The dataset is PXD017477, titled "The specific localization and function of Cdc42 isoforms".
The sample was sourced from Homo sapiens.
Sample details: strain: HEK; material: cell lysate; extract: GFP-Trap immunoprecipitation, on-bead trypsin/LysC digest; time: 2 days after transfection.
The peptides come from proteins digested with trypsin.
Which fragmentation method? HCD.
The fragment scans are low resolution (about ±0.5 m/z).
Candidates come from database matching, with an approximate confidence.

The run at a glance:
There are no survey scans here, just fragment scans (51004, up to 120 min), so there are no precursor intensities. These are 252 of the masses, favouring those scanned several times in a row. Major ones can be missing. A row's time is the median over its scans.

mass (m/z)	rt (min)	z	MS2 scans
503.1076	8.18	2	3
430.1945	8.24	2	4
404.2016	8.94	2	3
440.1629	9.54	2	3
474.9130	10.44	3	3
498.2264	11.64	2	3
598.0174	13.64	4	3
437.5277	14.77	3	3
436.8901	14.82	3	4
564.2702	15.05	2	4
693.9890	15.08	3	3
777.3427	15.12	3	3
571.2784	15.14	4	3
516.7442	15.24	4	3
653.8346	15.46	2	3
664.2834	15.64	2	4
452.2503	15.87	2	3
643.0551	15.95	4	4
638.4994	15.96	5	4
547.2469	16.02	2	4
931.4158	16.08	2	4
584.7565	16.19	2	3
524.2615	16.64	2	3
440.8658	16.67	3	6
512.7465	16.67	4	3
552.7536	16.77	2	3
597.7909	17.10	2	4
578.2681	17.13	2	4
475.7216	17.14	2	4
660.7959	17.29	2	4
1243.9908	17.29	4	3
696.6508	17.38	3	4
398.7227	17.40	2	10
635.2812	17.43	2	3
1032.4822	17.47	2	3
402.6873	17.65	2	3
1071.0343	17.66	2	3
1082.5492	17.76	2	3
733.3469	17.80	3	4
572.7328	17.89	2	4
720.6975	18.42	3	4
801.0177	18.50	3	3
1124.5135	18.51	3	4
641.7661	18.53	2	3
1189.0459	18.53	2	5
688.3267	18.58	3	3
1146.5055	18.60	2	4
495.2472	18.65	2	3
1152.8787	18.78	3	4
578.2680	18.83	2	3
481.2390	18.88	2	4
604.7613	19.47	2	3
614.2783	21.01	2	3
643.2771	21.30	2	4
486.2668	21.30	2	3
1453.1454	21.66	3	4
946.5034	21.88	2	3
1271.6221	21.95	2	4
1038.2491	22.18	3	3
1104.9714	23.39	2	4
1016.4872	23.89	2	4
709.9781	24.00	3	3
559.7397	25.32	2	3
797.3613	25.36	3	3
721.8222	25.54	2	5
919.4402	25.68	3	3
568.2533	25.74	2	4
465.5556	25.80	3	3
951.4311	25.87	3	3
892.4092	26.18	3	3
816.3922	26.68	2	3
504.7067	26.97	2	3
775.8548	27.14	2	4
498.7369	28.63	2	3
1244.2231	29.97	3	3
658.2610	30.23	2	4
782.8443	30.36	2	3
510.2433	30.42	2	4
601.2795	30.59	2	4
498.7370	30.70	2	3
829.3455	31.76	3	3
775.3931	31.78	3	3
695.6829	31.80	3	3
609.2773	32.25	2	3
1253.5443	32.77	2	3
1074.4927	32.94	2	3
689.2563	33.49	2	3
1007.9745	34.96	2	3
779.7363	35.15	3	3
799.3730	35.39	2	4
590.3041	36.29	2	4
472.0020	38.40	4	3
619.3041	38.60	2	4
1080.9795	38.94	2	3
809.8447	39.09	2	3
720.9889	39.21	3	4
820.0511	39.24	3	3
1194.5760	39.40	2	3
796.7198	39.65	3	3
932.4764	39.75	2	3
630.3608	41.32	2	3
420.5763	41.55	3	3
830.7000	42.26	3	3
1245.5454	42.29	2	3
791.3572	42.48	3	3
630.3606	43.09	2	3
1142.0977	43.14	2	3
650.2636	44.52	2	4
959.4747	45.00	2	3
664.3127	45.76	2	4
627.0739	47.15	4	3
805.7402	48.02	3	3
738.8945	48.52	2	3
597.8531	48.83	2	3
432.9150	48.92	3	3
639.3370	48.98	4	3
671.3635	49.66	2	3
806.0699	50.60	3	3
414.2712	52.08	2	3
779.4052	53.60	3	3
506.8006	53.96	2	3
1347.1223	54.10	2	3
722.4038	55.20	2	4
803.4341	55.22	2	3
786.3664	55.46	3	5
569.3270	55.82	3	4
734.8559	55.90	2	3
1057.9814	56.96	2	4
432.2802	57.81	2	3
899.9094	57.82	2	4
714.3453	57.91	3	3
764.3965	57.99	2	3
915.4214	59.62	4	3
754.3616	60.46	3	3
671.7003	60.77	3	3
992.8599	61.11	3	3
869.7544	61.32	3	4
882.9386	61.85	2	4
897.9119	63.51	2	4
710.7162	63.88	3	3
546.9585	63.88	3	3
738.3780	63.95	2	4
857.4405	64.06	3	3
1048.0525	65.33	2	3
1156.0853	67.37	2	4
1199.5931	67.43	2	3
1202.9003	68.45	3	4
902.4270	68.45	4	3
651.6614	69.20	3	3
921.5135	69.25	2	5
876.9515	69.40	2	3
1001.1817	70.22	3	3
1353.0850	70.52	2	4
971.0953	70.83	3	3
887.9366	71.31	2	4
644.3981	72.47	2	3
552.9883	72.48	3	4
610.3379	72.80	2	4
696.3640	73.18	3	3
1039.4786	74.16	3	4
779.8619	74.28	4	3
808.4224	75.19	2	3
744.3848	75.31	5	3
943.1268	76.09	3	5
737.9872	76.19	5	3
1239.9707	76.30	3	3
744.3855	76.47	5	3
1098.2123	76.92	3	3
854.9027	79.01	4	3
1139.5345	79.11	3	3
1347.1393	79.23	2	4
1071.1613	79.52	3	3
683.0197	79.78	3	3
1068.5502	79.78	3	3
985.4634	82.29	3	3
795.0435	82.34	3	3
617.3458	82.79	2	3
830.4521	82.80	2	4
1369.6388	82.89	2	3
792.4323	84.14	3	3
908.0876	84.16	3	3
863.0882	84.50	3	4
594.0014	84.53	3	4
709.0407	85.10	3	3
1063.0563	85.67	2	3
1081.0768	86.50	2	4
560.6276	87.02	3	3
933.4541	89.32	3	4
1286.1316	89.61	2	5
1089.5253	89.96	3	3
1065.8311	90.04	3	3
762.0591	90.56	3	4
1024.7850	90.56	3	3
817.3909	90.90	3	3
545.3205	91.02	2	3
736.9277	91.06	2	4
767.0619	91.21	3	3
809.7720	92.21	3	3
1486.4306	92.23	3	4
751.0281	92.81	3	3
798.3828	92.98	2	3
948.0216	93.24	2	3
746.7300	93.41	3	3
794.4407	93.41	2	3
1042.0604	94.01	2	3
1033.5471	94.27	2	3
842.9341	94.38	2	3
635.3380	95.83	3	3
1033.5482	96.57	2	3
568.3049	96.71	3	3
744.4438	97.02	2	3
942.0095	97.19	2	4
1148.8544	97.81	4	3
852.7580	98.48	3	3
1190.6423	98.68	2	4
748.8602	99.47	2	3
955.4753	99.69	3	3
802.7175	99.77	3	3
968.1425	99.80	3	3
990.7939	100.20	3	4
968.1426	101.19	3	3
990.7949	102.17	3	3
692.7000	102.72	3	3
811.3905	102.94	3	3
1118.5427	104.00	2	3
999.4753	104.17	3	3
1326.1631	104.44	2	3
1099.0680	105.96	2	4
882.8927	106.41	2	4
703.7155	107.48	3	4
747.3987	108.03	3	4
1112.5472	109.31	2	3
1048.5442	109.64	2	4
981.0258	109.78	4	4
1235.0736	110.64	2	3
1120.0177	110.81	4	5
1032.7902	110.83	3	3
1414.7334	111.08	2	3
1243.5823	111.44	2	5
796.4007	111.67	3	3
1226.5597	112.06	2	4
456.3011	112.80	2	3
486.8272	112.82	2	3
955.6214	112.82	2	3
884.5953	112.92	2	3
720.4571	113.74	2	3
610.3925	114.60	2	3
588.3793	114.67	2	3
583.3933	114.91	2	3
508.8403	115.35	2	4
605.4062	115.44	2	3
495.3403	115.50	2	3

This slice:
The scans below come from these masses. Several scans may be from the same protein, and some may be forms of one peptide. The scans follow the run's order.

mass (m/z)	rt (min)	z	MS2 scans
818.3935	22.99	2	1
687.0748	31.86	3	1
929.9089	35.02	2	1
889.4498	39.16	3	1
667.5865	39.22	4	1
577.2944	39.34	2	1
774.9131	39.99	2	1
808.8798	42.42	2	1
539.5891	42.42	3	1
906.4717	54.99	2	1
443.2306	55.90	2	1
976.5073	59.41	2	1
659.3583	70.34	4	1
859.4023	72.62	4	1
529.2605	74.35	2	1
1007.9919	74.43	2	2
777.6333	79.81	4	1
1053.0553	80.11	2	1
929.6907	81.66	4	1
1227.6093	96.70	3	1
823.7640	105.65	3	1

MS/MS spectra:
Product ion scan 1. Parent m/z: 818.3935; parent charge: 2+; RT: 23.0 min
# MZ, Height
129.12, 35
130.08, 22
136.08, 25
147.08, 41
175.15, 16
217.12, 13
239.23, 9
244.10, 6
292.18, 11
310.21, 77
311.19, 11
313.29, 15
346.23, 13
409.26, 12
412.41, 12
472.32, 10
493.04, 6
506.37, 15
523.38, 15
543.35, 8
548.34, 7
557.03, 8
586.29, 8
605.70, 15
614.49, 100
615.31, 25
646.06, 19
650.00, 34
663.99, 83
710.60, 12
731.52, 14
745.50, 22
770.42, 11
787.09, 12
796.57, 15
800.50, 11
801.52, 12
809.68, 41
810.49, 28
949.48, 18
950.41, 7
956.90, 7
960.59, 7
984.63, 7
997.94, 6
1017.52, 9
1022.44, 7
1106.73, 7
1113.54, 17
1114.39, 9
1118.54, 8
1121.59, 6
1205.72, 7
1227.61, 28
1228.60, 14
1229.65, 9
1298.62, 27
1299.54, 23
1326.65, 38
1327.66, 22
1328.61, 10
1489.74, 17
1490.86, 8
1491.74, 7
Fragment ions: 147.08: y1 +K, 310.21: y2 +Y, 409.26: y3 +V, 523.38: y4 +N, 646.06: y10^2, 710.60: y11^2 +E, 217.12: b2 +SE, 346.23: b3 +E, 770.42: b6 +MHR, 984.63: b8 +LT, 1113.54: b9 +E, 1227.61: b10 +N, 614.49: b10^2, 1326.65: b11 +V, 663.99: b11^2, 1489.74: b12 +Y, 745.50: b12^2, 129.12: y1-H2O, 292.18: y2-H2O, 506.37: y4-NH3, 548.34: b9-H2O^2, 586.29: a5, 1298.62: a11, 809.68: precursor-H2O^2, 136.08: immonium Y, 1114.39: b9+i, 1228.60: b10+i, 1327.66: b11+i, 1490.86: b12+i
Top hit: SEEMHRLTENVYK [0.99]

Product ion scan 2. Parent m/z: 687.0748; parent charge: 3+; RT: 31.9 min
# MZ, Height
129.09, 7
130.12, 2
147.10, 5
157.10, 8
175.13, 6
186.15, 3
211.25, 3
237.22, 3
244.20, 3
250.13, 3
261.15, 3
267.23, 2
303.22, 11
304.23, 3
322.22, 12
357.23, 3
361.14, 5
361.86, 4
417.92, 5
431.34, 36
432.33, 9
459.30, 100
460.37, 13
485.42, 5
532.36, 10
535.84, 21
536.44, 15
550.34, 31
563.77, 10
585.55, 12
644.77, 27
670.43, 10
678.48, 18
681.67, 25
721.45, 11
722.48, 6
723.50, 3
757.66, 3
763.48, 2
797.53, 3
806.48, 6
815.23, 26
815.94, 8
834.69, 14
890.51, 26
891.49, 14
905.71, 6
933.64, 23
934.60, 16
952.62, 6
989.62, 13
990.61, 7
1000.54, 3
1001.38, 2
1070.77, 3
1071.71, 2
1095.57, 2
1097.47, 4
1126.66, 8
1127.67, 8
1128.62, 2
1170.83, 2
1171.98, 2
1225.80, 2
Fragment ions: 147.10: y1 +K, 303.22: y2 +R, 431.34: y3 +K, 890.51: y7, 989.62: y8 +V, 1126.66: y9 +H, 563.77: y9^2, 1225.80: y10 +V, 721.45: b6, 834.69: b7 +L, 417.92: b7^2, 933.64: b8 +V, 1070.77: b9 +H, 535.84: b9^2, 585.55: b10^2 +V, 757.66: b13^2 +SQE, 815.23: b14^2 +D, 237.22: b2-NH3, 459.30: b8-NH3^2, 432.33: y3+i, 722.48: b6+i, 891.49: y7+i, 934.60: b8+i, 990.61: y8+i, 1071.71: b9+i
Top hit: RPLILQLVHVSQEDKRK [0.99]

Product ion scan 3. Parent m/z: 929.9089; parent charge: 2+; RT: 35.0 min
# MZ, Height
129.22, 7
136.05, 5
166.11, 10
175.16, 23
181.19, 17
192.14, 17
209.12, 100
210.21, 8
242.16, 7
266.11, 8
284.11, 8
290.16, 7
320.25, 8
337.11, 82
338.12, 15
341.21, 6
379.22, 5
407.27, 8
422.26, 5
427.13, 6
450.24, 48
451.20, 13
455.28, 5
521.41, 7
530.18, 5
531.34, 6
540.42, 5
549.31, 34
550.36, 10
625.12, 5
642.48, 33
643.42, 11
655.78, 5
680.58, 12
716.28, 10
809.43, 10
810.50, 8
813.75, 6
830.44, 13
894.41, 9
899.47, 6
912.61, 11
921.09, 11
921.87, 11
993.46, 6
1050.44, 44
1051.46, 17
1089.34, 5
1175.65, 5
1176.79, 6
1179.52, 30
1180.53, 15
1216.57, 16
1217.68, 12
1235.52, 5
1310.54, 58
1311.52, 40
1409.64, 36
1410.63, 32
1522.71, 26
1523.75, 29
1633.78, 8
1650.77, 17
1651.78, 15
Fragment ions: 175.16: y1 +R, 290.16: y2 +D, 427.13: y3 +H, 530.18: y4 +C, 716.28: y5 +W, 830.44: y6 +N, 993.46: y7 +Y, 1050.44: y8 +G, 1179.52: y9 +E, 1310.54: y10 +M, 655.78: y10^2, 1409.64: y11 +V, 1522.71: y12 +L, 1650.77: y13 +Q, 894.41: y14^2 +H, 209.12: b2 +AH, 337.11: b3 +Q, 450.24: b4 +L, 549.31: b5 +V, 680.58: b6 +M, 809.43: b7 +E, 1633.78: y13-NH3, 192.14: b2-NH3, 320.25: b3-NH3, 531.34: b5-H2O, 181.19: a2, 422.26: a4, 521.41: a5, 921.09: precursor-H2O^2, 136.05: immonium Y, 451.20: b4+i, 550.36: b5+i, 1051.46: y8+i, 1180.53: y9+i, 1311.52: y10+i, 1410.63: y11+i, 1523.75: y12+i, 1651.78: y13+i
Top hit: AHQLVMEGYNWCHDR [0.90]

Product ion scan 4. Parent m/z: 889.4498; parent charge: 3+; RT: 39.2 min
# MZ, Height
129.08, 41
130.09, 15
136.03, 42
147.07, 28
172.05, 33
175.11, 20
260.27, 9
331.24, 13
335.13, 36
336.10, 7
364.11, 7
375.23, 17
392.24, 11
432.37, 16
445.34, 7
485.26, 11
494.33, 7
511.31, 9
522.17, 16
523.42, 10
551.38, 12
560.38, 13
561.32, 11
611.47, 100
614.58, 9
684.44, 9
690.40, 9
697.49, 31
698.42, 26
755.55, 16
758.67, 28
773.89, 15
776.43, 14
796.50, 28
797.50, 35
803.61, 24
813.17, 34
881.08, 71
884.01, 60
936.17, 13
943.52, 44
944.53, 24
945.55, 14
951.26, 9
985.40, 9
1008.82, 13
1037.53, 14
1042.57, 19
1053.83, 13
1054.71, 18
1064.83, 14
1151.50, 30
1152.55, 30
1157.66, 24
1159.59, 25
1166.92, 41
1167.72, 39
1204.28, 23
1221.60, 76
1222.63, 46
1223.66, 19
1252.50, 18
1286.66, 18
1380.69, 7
Fragment ions: 147.07: y1 +K, 260.27: y2 +I, 331.24: y3 +A, 432.37: y4 +T, 560.38: y5 +Q, 697.49: y6 +H, 796.50: y7 +V, 943.52: y8 +F, 1042.57: y9 +V, 1157.66: y10 +D, 1286.66: y11 +E, 758.67: y13^2 +TK, 951.26: y16^2 +RND, 1064.83: y18^2 +IN, 1166.92: y20^2 +GF, 172.05: b2 +NG, 335.13: b3 +Y, 392.24: b4 +G, 1151.50: b10, 1252.50: b11 +T, 1380.69: b12 +K, 755.55: b13^2 +E, 813.17: b14^2 +D, 936.17: b16^2 +VF, 985.40: b17^2 +V, 1204.28: b21^2, 129.08: y1-H2O, 522.17: b5-NH3, 1159.59: b20-H2O^2, 364.11: a4, 136.03: immonium Y, 944.53: y8+i
Top hit: NGYGFINRNDTKEDVFVHQTAIK [0.99]

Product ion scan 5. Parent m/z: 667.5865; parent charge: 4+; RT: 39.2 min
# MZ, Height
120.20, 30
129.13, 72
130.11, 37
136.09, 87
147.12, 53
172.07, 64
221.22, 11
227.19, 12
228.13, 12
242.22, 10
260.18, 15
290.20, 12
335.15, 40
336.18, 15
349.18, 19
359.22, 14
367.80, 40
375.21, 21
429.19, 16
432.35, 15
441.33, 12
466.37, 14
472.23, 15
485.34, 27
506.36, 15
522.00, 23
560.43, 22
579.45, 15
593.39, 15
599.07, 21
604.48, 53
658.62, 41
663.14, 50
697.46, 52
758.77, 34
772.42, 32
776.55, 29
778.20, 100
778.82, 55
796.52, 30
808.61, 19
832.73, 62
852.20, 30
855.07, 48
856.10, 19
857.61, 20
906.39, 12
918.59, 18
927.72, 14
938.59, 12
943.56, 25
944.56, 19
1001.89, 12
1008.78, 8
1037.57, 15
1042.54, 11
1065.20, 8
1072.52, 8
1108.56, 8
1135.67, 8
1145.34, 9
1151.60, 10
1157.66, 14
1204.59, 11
Fragment ions: 147.12: y1 +K, 260.18: y2 +I, 432.35: y4 +TA, 560.43: y5 +Q, 697.46: y6 +H, 349.18: y6^2, 796.52: y7 +V, 943.56: y8 +F, 1042.54: y9 +V, 522.00: y9^2, 1157.66: y10 +D, 579.45: y10^2, 758.77: y13^2 +TKE, 1008.78: y17^2, 1065.20: y18^2 +I, 778.82: y20^3 +GF, 852.20: y22^3 +GY, 172.07: b2 +NG, 335.15: b3 +Y, 1037.57: b9, 1204.59: b21^2, 129.13: y1-H2O, 242.22: y2-H2O, 906.39: b8-NH3, 1135.67: b10-NH3, 472.23: y8^2 or y12^3, 663.14: precursor-H2O^4, 120.20: immonium F, 136.09: immonium Y
Top hit: NGYGFINR(cit)NDTKEDVFVHQTAIK [0.35]; NGYGFIN(deam)RNDTKEDVFVHQTAIK [0.20]; NGYGFINRN(deam)DTKEDVFVHQTAIK [0.20]; NGYGFINRNDTKEDVFVHQTAIK via the M+1 peak [0.10]; something unlisted [0.15]

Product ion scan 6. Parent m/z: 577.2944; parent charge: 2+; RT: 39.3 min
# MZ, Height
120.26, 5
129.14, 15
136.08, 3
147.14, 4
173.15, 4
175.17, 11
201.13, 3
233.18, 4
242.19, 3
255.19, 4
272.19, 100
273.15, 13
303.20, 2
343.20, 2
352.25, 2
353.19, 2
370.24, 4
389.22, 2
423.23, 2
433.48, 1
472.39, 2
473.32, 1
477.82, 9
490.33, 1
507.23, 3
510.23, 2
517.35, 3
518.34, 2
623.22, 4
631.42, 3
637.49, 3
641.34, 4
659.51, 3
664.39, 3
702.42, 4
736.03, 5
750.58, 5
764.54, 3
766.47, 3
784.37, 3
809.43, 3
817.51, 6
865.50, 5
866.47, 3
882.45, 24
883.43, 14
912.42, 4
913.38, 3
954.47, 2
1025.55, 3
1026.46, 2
Fragment ions: 175.17: y1 +R, 272.19: y2 +P, 784.37: y6, 912.42: y7 +Q, 1025.55: y8 +L, 242.19: b2 +KL, 370.24: b3 +Q, 517.35: b4 +F, 664.39: b5 +F, 882.45: b7 +CD, 255.19: y2-NH3, 766.47: y6-H2O, 352.25: b3-H2O, 865.50: b7-NH3, 866.47: b7-NH3+i, 883.43: b7+i, 913.38: y7+i, 1026.46: y8+i
Top hit: KLQFFCDPR [0.90]

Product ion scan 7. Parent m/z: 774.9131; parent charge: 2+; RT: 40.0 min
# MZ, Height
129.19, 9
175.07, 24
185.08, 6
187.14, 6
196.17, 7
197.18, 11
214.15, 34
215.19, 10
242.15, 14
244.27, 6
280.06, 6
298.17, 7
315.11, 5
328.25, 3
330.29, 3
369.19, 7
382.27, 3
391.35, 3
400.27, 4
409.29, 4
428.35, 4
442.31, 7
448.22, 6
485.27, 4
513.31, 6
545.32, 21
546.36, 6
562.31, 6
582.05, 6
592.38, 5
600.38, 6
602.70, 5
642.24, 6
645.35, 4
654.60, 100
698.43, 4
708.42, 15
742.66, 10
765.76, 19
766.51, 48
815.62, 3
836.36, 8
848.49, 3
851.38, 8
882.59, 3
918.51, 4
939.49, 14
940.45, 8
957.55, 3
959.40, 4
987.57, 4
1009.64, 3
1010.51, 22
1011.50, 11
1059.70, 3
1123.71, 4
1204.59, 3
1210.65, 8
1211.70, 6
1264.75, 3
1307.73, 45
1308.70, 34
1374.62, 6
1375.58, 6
Fragment ions: 175.07: y1 +R, 448.22: y4 +VSS, 545.32: y5 +P, 708.42: y6 +Y, 836.36: y7 +K, 939.49: y8 +C, 1010.51: y9 +A, 1123.71: y10 +L, 562.31: y10^2, 1210.65: y11 +S, 1307.73: y12 +P, 654.60: y12^2, 242.15: b2 +QL, 1374.62: b13, 409.29: b4-NH3, 592.38: b6-H2O, 987.57: b9-NH3, 214.15: a2, 765.76: precursor-H2O^2, 546.36: y5+i, 940.45: y8+i, 1011.50: y9+i, 1211.70: y11+i, 1308.70: y12+i, 1375.58: b13+i
Top hit: QLPSLACKYPVSSR [0.90]

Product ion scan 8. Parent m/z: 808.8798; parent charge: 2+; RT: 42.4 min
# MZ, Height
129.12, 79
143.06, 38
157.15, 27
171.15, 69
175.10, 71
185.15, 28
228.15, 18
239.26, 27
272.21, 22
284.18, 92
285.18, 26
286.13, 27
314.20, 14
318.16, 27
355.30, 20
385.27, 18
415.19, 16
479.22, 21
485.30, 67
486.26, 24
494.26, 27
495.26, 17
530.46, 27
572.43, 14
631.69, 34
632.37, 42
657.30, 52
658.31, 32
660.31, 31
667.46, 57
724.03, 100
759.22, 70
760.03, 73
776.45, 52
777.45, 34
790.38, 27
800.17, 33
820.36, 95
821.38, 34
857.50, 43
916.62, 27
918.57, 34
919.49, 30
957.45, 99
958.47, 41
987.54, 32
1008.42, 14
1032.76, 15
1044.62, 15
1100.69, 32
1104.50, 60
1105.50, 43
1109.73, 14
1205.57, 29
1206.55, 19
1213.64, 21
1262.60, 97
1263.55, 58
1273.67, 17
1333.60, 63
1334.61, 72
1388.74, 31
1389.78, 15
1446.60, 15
Fragment ions: 175.10: y1 +R, 494.26: y4 +SCE, 657.30: y5 +Y, 820.36: y6 +Y, 957.45: y7 +H, 479.22: y7^2, 1104.50: y8 +F, 1205.57: y9 +T, 1262.60: y10 +G, 1333.60: y11 +A, 667.46: y11^2, 1446.60: y12 +L, 724.03: y12^2, 171.15: b2 +VA, 284.18: b3 +L, 355.30: b4 +A, 660.31: b7 +GTF, 157.15: y1-H2O, 286.13: y2-H2O, 143.06: a2, 485.30: a6, 800.17: precursor-H2O^2, 821.38: y6+i, 958.47: y7+i, 1105.50: y8+i, 1206.55: y9+i, 1263.55: y10+i
Top hit: VALAGTFHYYSCER [0.90]

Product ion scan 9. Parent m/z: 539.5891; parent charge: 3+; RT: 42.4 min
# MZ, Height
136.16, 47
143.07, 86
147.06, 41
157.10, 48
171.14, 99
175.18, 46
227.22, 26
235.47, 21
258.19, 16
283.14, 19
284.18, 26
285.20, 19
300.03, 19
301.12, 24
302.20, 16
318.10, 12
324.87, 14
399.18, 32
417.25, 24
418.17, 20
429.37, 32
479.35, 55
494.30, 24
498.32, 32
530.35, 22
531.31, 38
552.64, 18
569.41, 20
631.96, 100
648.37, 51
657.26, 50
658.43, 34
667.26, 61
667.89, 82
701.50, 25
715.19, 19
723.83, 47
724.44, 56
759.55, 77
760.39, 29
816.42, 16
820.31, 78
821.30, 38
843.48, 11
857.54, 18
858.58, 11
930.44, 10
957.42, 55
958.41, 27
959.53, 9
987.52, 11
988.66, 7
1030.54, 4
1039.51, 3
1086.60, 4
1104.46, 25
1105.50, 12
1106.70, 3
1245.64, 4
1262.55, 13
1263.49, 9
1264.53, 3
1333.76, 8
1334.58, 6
Same neutral mass as scan 8, in a different charge state and at about the same time. The peaks in common include scan 8's y5, y6, y7, y7^2, y8, y10, y11^2 and y12^2.
Fragment ions: 175.18: y1 +R, 494.30: y4 +SCE, 657.26: y5 +Y, 820.31: y6 +Y, 957.42: y7 +H, 479.35: y7^2, 1104.46: y8 +F, 552.64: y8^2, 1262.55: y10 +GT, 631.96: y10^2, 667.26: y11^2 +A, 723.83: y12^2 +L, 759.55: y13^2 +A, 171.14: b2 +VA, 284.18: b3 +L, 399.18: b8^2, 157.10: y1-H2O, 1086.60: y8-H2O, 1245.64: y10-NH3, 648.37: b12-H2O^2, 143.07: a2, 136.16: immonium Y, 821.30: y6+i, 958.41: y7+i, 1105.50: y8+i, 1263.49: y10+i
Top hit: VALAGTFHYYSCER [0.90]

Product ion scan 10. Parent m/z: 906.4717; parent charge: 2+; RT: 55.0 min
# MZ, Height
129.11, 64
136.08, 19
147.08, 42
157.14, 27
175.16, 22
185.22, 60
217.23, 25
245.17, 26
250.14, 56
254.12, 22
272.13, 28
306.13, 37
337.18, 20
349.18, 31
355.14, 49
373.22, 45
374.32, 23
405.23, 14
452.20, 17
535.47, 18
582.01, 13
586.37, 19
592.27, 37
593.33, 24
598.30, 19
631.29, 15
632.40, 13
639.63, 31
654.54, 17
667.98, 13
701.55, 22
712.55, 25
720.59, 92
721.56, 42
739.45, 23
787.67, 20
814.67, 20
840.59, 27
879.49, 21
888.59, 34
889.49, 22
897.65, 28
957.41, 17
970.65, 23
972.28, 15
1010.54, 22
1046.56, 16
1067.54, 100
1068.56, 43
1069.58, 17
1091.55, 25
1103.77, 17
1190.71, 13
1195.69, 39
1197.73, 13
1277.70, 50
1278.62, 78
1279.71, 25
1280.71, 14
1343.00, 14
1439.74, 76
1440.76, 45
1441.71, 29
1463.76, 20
Fragment ions: 147.08: y1 +K, 250.14: y2 +C, 349.18: y3 +V, 592.27: y6 +GGE, 739.45: y7 +F, 1010.54: y10 +GTL, 1067.54: y11 +G, 1195.69: y12 +K, 598.30: y12^2, 1439.74: y14 +PF, 720.59: y14^2, 814.67: y16^2 +ST, 185.22: b2 +LA, 272.13: b3 +S, 373.22: b4 +T, 1277.70: b13, 639.63: b13^2, 667.98: b14^2 +G, 1463.76: b15 +E, 129.11: y1-H2O, 254.12: b3-H2O, 355.14: b4-H2O, 452.20: b5-H2O, 157.14: a2, 897.65: precursor-H2O^2, 1068.56: y11+i, 1440.76: y14+i
Top hit: LASTPFKGGTLFGGEVCK [0.90]

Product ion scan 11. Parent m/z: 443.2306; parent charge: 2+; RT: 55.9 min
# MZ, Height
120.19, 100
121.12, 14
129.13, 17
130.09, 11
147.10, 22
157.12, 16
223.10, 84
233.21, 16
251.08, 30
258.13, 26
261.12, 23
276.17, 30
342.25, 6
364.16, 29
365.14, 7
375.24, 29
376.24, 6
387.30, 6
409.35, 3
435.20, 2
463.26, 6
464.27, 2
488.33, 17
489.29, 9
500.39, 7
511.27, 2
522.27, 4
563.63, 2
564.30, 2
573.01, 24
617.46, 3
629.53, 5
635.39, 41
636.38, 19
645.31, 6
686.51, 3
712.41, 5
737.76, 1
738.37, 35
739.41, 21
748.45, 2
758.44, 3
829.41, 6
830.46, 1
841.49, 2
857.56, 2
Fragment ions: 147.10: y1 +K, 276.17: y2 +E, 375.24: y3 +V, 488.33: y4 +L, 635.39: y5 +F, 738.37: y6 +C, 251.08: b2 +FC, 511.27: b4 +FL, 739.41: b6 +VE, 129.13: y1-H2O, 258.13: y2-H2O, 617.46: y5-H2O, 233.21: b2-H2O, 223.10: a2, 376.24: y3+i, 636.38: y5+i
Top hit: FCFLVEK [0.90]

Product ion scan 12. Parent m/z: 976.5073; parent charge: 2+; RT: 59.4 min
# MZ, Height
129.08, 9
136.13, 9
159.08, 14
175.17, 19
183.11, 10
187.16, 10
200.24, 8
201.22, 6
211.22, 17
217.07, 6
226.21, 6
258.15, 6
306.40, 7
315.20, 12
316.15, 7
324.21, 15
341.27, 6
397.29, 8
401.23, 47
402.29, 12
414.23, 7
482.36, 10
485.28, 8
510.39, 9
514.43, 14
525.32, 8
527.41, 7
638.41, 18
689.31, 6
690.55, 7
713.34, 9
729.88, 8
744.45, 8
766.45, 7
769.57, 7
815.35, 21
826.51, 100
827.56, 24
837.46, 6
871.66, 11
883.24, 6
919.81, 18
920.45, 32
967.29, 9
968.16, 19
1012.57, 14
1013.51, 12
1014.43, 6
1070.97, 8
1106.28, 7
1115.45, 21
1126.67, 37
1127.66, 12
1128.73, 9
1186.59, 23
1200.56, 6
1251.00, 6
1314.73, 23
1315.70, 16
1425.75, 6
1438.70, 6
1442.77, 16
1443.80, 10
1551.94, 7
Fragment ions: 175.17: y1 +R, 401.23: y3 +PE, 514.43: y4 +I, 826.51: y7 +PSK, 1012.57: y9 +AD, 1115.45: y10 +C, 1186.59: y11 +A, 1314.73: y12 +Q, 1442.77: y13 +Q, 871.66: y15^2 +LW, 920.45: y16^2 +P, 211.22: b2 +LP, 324.21: b3 +L, 510.39: b4 +W, 638.41: b5 +Q, 766.45: b6 +Q, 837.46: b7 +A, 1126.67: b10 +CAD, 1438.70: b13 +PSK, 1551.94: b14 +I, 1425.75: y13-NH3, 306.40: b3-H2O, 183.11: a2, 482.36: a4, 967.29: precursor-H2O^2, 159.08: immonium W, 402.29: y3+i, 827.56: y7+i, 1127.66: b10+i, 1315.70: y12+i, 1443.80: y13+i
Top hit: LPLWQQACADPSKIPER [0.90]

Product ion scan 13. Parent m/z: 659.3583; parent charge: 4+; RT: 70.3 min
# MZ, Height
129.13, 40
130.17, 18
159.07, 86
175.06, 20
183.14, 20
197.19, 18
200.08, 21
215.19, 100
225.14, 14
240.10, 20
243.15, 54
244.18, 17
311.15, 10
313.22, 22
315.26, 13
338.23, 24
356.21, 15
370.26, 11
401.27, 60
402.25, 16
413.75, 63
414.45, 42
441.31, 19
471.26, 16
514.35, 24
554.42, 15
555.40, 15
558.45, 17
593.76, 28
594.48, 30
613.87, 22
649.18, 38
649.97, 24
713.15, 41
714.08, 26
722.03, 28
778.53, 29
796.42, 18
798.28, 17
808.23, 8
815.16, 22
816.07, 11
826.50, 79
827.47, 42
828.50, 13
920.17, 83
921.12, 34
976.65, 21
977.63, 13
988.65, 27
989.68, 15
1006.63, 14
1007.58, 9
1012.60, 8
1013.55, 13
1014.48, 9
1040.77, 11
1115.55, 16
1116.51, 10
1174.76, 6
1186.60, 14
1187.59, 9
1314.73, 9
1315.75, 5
Compared with scan 12, this peptide measures about 682.40 Da heavier. Shared peaks include that scan's y3, y4, y7, y9, y10, y11, y12 and y16^2. Shifted by that mass: that scan's b3 to 1006.63 (b9 here).
Fragment ions: 175.06: y1 +R, 401.27: y3 +PE, 514.35: y4 +I, 826.50: y7 +PSK, 413.75: y7^2, 471.26: y8^2 +D, 1012.60: y9 +A, 1115.55: y10 +C, 558.45: y10^2, 1186.60: y11 +A, 593.76: y11^2, 1314.73: y12 +Q, 722.03: y13^2 +Q, 815.16: y14^2 +W, 920.17: y16^2 +PL, 613.87: y16^3, 976.65: y17^2 +L, 1040.77: y18^2 +K, 798.28: y21^3 +LAQ, 243.15: b2 +EL, 356.21: b3 +L, 796.42: b7, 1006.63: b9 +PL, 225.14: b2-H2O, 338.23: b3-H2O, 778.53: b7-H2O, 1174.76: b10-H2O, 215.19: a2, 159.07: immonium W, 402.25: y3+i, 827.47: y7+i, 1007.58: b9+i, 1116.51: y10+i, 1187.59: y11+i, 1315.75: y12+i
Top hit: ELLAQKLPLWQQACADPSKIPER [0.90]

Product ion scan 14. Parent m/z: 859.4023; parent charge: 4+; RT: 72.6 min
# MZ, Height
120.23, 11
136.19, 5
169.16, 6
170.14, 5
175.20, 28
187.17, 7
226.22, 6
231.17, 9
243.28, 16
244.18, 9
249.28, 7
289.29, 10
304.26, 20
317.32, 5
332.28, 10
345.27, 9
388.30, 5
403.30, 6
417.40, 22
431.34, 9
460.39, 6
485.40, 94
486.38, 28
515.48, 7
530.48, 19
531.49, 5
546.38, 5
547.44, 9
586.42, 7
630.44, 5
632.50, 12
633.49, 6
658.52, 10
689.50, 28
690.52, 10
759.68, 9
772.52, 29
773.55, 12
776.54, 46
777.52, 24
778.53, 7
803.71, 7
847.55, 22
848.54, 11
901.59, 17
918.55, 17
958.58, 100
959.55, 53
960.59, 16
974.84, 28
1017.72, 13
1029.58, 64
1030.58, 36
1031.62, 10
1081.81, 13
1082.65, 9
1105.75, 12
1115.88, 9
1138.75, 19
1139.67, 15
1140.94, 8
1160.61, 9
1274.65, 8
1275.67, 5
Fragment ions: 175.20: y1 +R, 689.50: y6, 345.27: y6^2, 776.54: y7 +S, 530.48: y9^2 +PW, 1138.75: y18^2, 759.68: y18^3, 958.58: y24^3, 1029.58: y26^3 +DV, 317.32: b6^2, 974.84: b17^2, 120.23: immonium F, 136.19: immonium Y, 777.52: y7+i
Top hit: VM(ox)TDVAGNPEEERRAEFYHQPWSQEAVSR [0.75]; something unlisted [0.25]

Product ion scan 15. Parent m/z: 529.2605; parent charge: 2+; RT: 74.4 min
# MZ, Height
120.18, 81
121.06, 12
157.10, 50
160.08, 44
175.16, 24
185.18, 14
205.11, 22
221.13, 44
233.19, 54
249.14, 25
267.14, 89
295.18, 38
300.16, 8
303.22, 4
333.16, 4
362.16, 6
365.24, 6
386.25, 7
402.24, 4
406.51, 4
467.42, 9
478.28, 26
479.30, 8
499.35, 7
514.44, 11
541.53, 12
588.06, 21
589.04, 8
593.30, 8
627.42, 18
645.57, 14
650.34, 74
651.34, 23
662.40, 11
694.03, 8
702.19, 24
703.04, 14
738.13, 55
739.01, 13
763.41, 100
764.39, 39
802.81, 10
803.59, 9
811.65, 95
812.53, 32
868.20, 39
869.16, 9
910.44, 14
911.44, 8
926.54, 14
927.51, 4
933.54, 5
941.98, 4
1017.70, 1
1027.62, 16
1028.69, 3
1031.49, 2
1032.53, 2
Fragment ions: 175.16: y1 +R, 365.24: y3 +CS, 478.28: y4 +L, 593.30: y5 +D, 650.34: y6 +G, 763.41: y7 +L, 910.44: y8 +F, 295.18: b2 +FF, 157.10: y1-H2O, 267.14: a2, 479.30: y4+i, 651.34: y6+i, 764.39: y7+i, 911.44: y8+i
Top hit: FFLGDLCSR [0.90]

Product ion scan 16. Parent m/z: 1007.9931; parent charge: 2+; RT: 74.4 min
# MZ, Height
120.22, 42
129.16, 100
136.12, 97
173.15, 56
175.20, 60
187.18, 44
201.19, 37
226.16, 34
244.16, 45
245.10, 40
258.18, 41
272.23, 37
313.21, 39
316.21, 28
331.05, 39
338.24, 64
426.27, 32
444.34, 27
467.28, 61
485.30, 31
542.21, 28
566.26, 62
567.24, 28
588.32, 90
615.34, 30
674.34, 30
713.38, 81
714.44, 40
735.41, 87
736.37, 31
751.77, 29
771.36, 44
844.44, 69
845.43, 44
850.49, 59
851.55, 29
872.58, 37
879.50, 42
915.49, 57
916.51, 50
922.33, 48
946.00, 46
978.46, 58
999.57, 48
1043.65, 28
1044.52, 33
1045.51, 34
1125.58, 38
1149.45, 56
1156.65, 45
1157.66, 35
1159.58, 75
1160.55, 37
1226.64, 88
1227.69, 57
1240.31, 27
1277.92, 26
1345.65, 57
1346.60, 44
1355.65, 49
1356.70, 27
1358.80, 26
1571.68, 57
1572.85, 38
Fragment ions: 175.20: y1 +R, 588.32: y5, 735.41: y6 +F, 850.49: y7 +D, 978.46: y8 +K, 1125.58: y9 +F, 1226.64: y10 +T, 1355.65: y11 +E, 1571.68: y13 +CL, 173.15: b2 +TA, 331.05: b4 +GT, 444.34: b5 +I, 313.21: b4-H2O, 426.27: b5-H2O, 771.36: b8-H2O, 120.22: immonium F, 736.37: y6+i, 851.55: y7+i, 1227.69: y10+i, 1356.70: y11+i, 1572.85: y13+i
Top hit: TAGTICLETFKDFPQMGR [0.90]

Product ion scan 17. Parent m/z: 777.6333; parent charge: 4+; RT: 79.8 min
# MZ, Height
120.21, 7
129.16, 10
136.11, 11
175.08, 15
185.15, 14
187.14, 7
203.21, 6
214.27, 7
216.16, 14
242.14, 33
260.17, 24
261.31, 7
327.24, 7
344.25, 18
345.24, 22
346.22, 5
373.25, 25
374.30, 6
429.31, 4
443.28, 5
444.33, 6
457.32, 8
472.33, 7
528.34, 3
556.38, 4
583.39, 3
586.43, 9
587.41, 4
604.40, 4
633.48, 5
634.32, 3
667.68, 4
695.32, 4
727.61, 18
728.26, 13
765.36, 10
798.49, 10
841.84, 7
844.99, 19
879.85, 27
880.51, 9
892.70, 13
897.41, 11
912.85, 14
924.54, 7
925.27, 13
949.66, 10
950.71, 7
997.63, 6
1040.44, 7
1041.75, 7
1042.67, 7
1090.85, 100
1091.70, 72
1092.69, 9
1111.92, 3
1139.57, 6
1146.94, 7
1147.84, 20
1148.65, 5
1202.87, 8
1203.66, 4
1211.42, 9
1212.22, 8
Fragment ions: 604.40: y4, 798.49: y6 +GH, 897.41: y7 +V, 892.70: y14^2, 1090.85: y17^2 +PWL, 1211.42: y19^2 +QL, 879.85: y21^3 +SQ, 912.85: y22^3 +V, 203.21: b2 +DS, 260.17: b3 +G, 373.25: b4 +L, 472.33: b5 +V, 344.25: b7^2 +SQ, 586.43: y4-H2O, 880.51: y7-NH3, 185.15: b2-H2O, 242.14: b3-H2O, 345.24: a4, 444.33: a5, 997.63: a10, 175.08: y1 or a2, 727.61: b13-H2O^2 or y17^3, 120.21: immonium F, 374.30: b4+i
Top hit: DSGLVSQQLPWLFEKDHMVVGHWENR [0.99]

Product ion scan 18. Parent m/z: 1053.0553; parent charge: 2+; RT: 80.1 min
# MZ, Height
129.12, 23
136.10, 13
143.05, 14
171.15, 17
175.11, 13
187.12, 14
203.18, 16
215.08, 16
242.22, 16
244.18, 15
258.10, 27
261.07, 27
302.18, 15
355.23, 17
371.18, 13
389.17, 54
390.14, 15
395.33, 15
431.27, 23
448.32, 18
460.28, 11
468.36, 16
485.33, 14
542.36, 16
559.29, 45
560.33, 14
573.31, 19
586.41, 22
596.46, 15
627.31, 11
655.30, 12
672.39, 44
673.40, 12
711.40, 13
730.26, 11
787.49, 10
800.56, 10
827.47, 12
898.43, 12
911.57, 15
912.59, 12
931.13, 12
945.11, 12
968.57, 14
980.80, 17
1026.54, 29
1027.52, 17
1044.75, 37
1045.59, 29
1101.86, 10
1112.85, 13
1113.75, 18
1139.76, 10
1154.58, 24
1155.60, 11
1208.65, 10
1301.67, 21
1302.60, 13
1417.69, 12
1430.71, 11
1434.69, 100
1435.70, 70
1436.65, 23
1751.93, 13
Fragment ions: none made
Top hit: no confident match

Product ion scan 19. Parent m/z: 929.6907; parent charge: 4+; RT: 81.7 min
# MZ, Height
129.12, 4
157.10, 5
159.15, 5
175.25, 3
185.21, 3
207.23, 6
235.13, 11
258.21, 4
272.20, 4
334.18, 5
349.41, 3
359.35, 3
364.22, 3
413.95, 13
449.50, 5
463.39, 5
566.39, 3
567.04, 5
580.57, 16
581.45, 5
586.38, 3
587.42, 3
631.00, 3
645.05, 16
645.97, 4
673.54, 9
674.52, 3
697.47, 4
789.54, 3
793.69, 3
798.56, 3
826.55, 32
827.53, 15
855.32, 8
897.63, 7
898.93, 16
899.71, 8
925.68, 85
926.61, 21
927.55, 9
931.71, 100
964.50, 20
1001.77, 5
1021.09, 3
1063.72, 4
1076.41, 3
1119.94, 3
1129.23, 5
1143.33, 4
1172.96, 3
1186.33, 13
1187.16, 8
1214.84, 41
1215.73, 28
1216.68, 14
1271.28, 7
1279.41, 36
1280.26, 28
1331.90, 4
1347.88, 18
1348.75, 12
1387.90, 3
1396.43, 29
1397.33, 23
Fragment ions: 175.25: y1 +R, 359.35: y3 +SP, 1186.33: y21^2, 1214.84: y22^2 +G, 1279.41: y23^2 +E, 1347.88: y24^2 +H, 1396.43: y25^2 +P, 964.50: y26^3 +V, 185.21: b2 +AL, 826.55: b7, 413.95: b7^2, 463.39: b8^2 +V, 580.57: b10^2 +PH, 645.05: b11^2 +E, 673.54: b12^2 +G, 798.56: a7, 897.63: a8, 898.93: y16^2 or y24^3, 159.15: immonium W, 827.53: b7+i
Top hit: ALDRLQEVPHEGPM[+15.9949]CDLLWSD[-18.0106]PDDRGGWGISPR [0.10]; ALDRLQEVPHEGPM[+15.9949]CDLLWSDPD[-18.0106]DRGGWGISPR [0.10]; ALDRLQEVPHEGPM[+15.9949]CDLLWSDPDD[-18.0106]RGGWGISPR [0.10]; ALDRLQEVPHEGPM[+15.9949]CDLLWS[-18.0106]DPDDRGGWGISPR [0.05]; something unlisted [0.65]
The peaks do not settle the modification site.

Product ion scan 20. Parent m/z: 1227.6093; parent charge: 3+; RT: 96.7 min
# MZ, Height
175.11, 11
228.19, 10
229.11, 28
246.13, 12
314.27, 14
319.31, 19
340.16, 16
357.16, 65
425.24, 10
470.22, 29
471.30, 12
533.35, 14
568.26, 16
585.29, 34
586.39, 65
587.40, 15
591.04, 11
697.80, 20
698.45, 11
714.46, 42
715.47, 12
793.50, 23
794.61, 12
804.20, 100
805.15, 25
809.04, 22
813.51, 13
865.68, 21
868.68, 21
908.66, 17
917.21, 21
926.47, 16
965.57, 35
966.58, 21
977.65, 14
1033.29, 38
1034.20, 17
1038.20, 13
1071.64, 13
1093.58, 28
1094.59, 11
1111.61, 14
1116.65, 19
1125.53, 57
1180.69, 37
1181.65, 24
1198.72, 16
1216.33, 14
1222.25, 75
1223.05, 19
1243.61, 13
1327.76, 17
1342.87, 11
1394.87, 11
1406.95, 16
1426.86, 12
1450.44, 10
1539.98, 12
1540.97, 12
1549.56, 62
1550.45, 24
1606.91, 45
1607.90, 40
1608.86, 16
Fragment ions: 175.11: y1 +R, 319.31: y3 +GS, 533.35: y5 +TI, 793.50: y7 +FI, 965.57: y9 +GD, 1093.58: y10 +K, 1180.69: y11 +S, 591.04: y11^2, 1394.87: y13 +TI, 1606.91: y15 +PD, 804.20: y15^2, 868.68: y16^2 +E, 1033.29: y19^2 +ICI, 229.11: b2 +NN, 357.16: b3 +Q, 470.22: b4 +L, 585.29: b5 +D, 809.04: b14^2, 865.68: b15^2 +I, 917.21: b16^2 +C, 1038.20: b18^2 +IE, 1539.98: y28-H2O^2, 340.16: b3-NH3, 568.26: b5-NH3, 471.30: b4+i, 794.61: y7+i, 966.58: y9+i, 1094.59: y10+i, 1181.65: y11+i, 1607.90: y15+i
Top hit: NNQLDPTSKEDFLNICIEPDTISKGDFITIGSR [0.90]

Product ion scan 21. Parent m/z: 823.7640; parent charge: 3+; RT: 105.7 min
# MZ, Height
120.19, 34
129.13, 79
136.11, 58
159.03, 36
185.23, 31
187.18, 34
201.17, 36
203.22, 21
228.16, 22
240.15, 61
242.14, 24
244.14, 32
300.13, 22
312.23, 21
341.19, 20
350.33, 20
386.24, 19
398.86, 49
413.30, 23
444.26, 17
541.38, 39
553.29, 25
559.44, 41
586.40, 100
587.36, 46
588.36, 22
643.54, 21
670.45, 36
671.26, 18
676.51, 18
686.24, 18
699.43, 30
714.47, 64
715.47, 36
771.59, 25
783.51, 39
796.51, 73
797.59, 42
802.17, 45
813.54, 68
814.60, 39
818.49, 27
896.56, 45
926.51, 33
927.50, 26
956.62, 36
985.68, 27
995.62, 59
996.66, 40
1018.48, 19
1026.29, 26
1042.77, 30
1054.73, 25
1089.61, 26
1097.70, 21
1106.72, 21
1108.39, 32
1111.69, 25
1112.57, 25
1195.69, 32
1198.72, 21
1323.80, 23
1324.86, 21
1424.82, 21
Fragment ions: 413.30: y3 +HTR, 541.38: y4 +Q, 670.45: y5 +E, 783.51: y6 +L, 896.56: y7 +L, 995.62: y8 +V, 1195.69: y10 +SI, 1323.80: y11 +Q, 1424.82: y12 +T, 1042.77: y18^2, 1106.72: y19^2 +Q, 386.24: b4, 818.49: b8, 1097.70: b20^2 or y19-H2O^2, 671.26: y5+i, 996.66: y8+i, 1324.86: y11+i
Top hit: GSLQDSVMNLTQSIVLLEQHTR [0.99]

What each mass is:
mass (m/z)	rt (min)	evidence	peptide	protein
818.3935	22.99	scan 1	SEEMHRLTENVYK	BAIAP2
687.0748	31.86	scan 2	RPLILQLVHVSQEDKRK	DNM1L
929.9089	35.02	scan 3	AHQLVMEGYNWCHDR	PPP2CA (or a close relative)
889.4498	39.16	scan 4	NGYGFINRNDTKEDVFVHQTAIK	YBX1 (or a close relative)
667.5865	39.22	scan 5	NGYGFINR(cit)NDTKEDVFVHQTAIK (modification uncertain)	YBX1 (or a close relative)
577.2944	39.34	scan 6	KLQFFCDPR	AGK
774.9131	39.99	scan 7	QLPSLACKYPVSSR	TMPO
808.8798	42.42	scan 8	VALAGTFHYYSCER	NSDHL
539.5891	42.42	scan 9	VALAGTFHYYSCER	NSDHL
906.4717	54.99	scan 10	LASTPFKGGTLFGGEVCK	TMPO
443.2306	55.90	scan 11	FCFLVEK	BAIAP2
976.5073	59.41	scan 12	LPLWQQACADPSKIPER	BAIAP2
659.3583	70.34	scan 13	ELLAQKLPLWQQACADPSKIPER	BAIAP2
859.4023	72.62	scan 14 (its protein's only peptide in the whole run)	VM(ox)TDVAGNPEEERRAEFYHQPWSQEAVSR (uncertain)	SMARCD3, if the peptide is right (rests on one peptide)
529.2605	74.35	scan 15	FFLGDLCSR	NSDHL
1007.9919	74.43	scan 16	TAGTICLETFKDFPQMGR	GSPT1 (or a close relative)
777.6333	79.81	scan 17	DSGLVSQQLPWLFEKDHMVVGHWENR	URB2
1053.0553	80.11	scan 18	unknown	-
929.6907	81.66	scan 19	ALDRLQEVPHEGPM[+15.9949]CDLLWSD[-18.0106]PDDRGGWGISPR (only a guess)	PPP2CA (or a close relative), if the peptide is right
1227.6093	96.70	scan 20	NNQLDPTSKEDFLNICIEPDTISKGDFITIGSR	AGK
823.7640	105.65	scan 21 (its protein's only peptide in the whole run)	GSLQDSVMNLTQSIVLLEQHTR	VPS13D (rests on one peptide)

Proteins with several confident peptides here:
- Scans 1, 11, 12 and 13: 4 peptides of BAR/IMD domain-containing adapter protein 2 (BAIAP2, Q9UQB8). These scans cover residues 6-18, 194-200 and 217-239 of its 552 residues.
- Scans 6 and 20: 2 peptides of Acylglycerol kinase, mitochondrial (AGK, Q53H12). These scans cover residues 319-351 and 403-411 of its 422 residues.
- Scans 7 and 10: 2 peptides of Lamina-associated polypeptide 2, isoform alpha (TMPO, P42166). These scans cover residues 512-525 and 668-685 of its 694 residues.
- Scans 8, 9 and 15: 2 peptides of Sterol-4-alpha-carboxylate 3-dehydrogenase, decarboxylating (NSDHL, Q15738). These scans cover residues 80-88 and 329-342 of its 373 residues.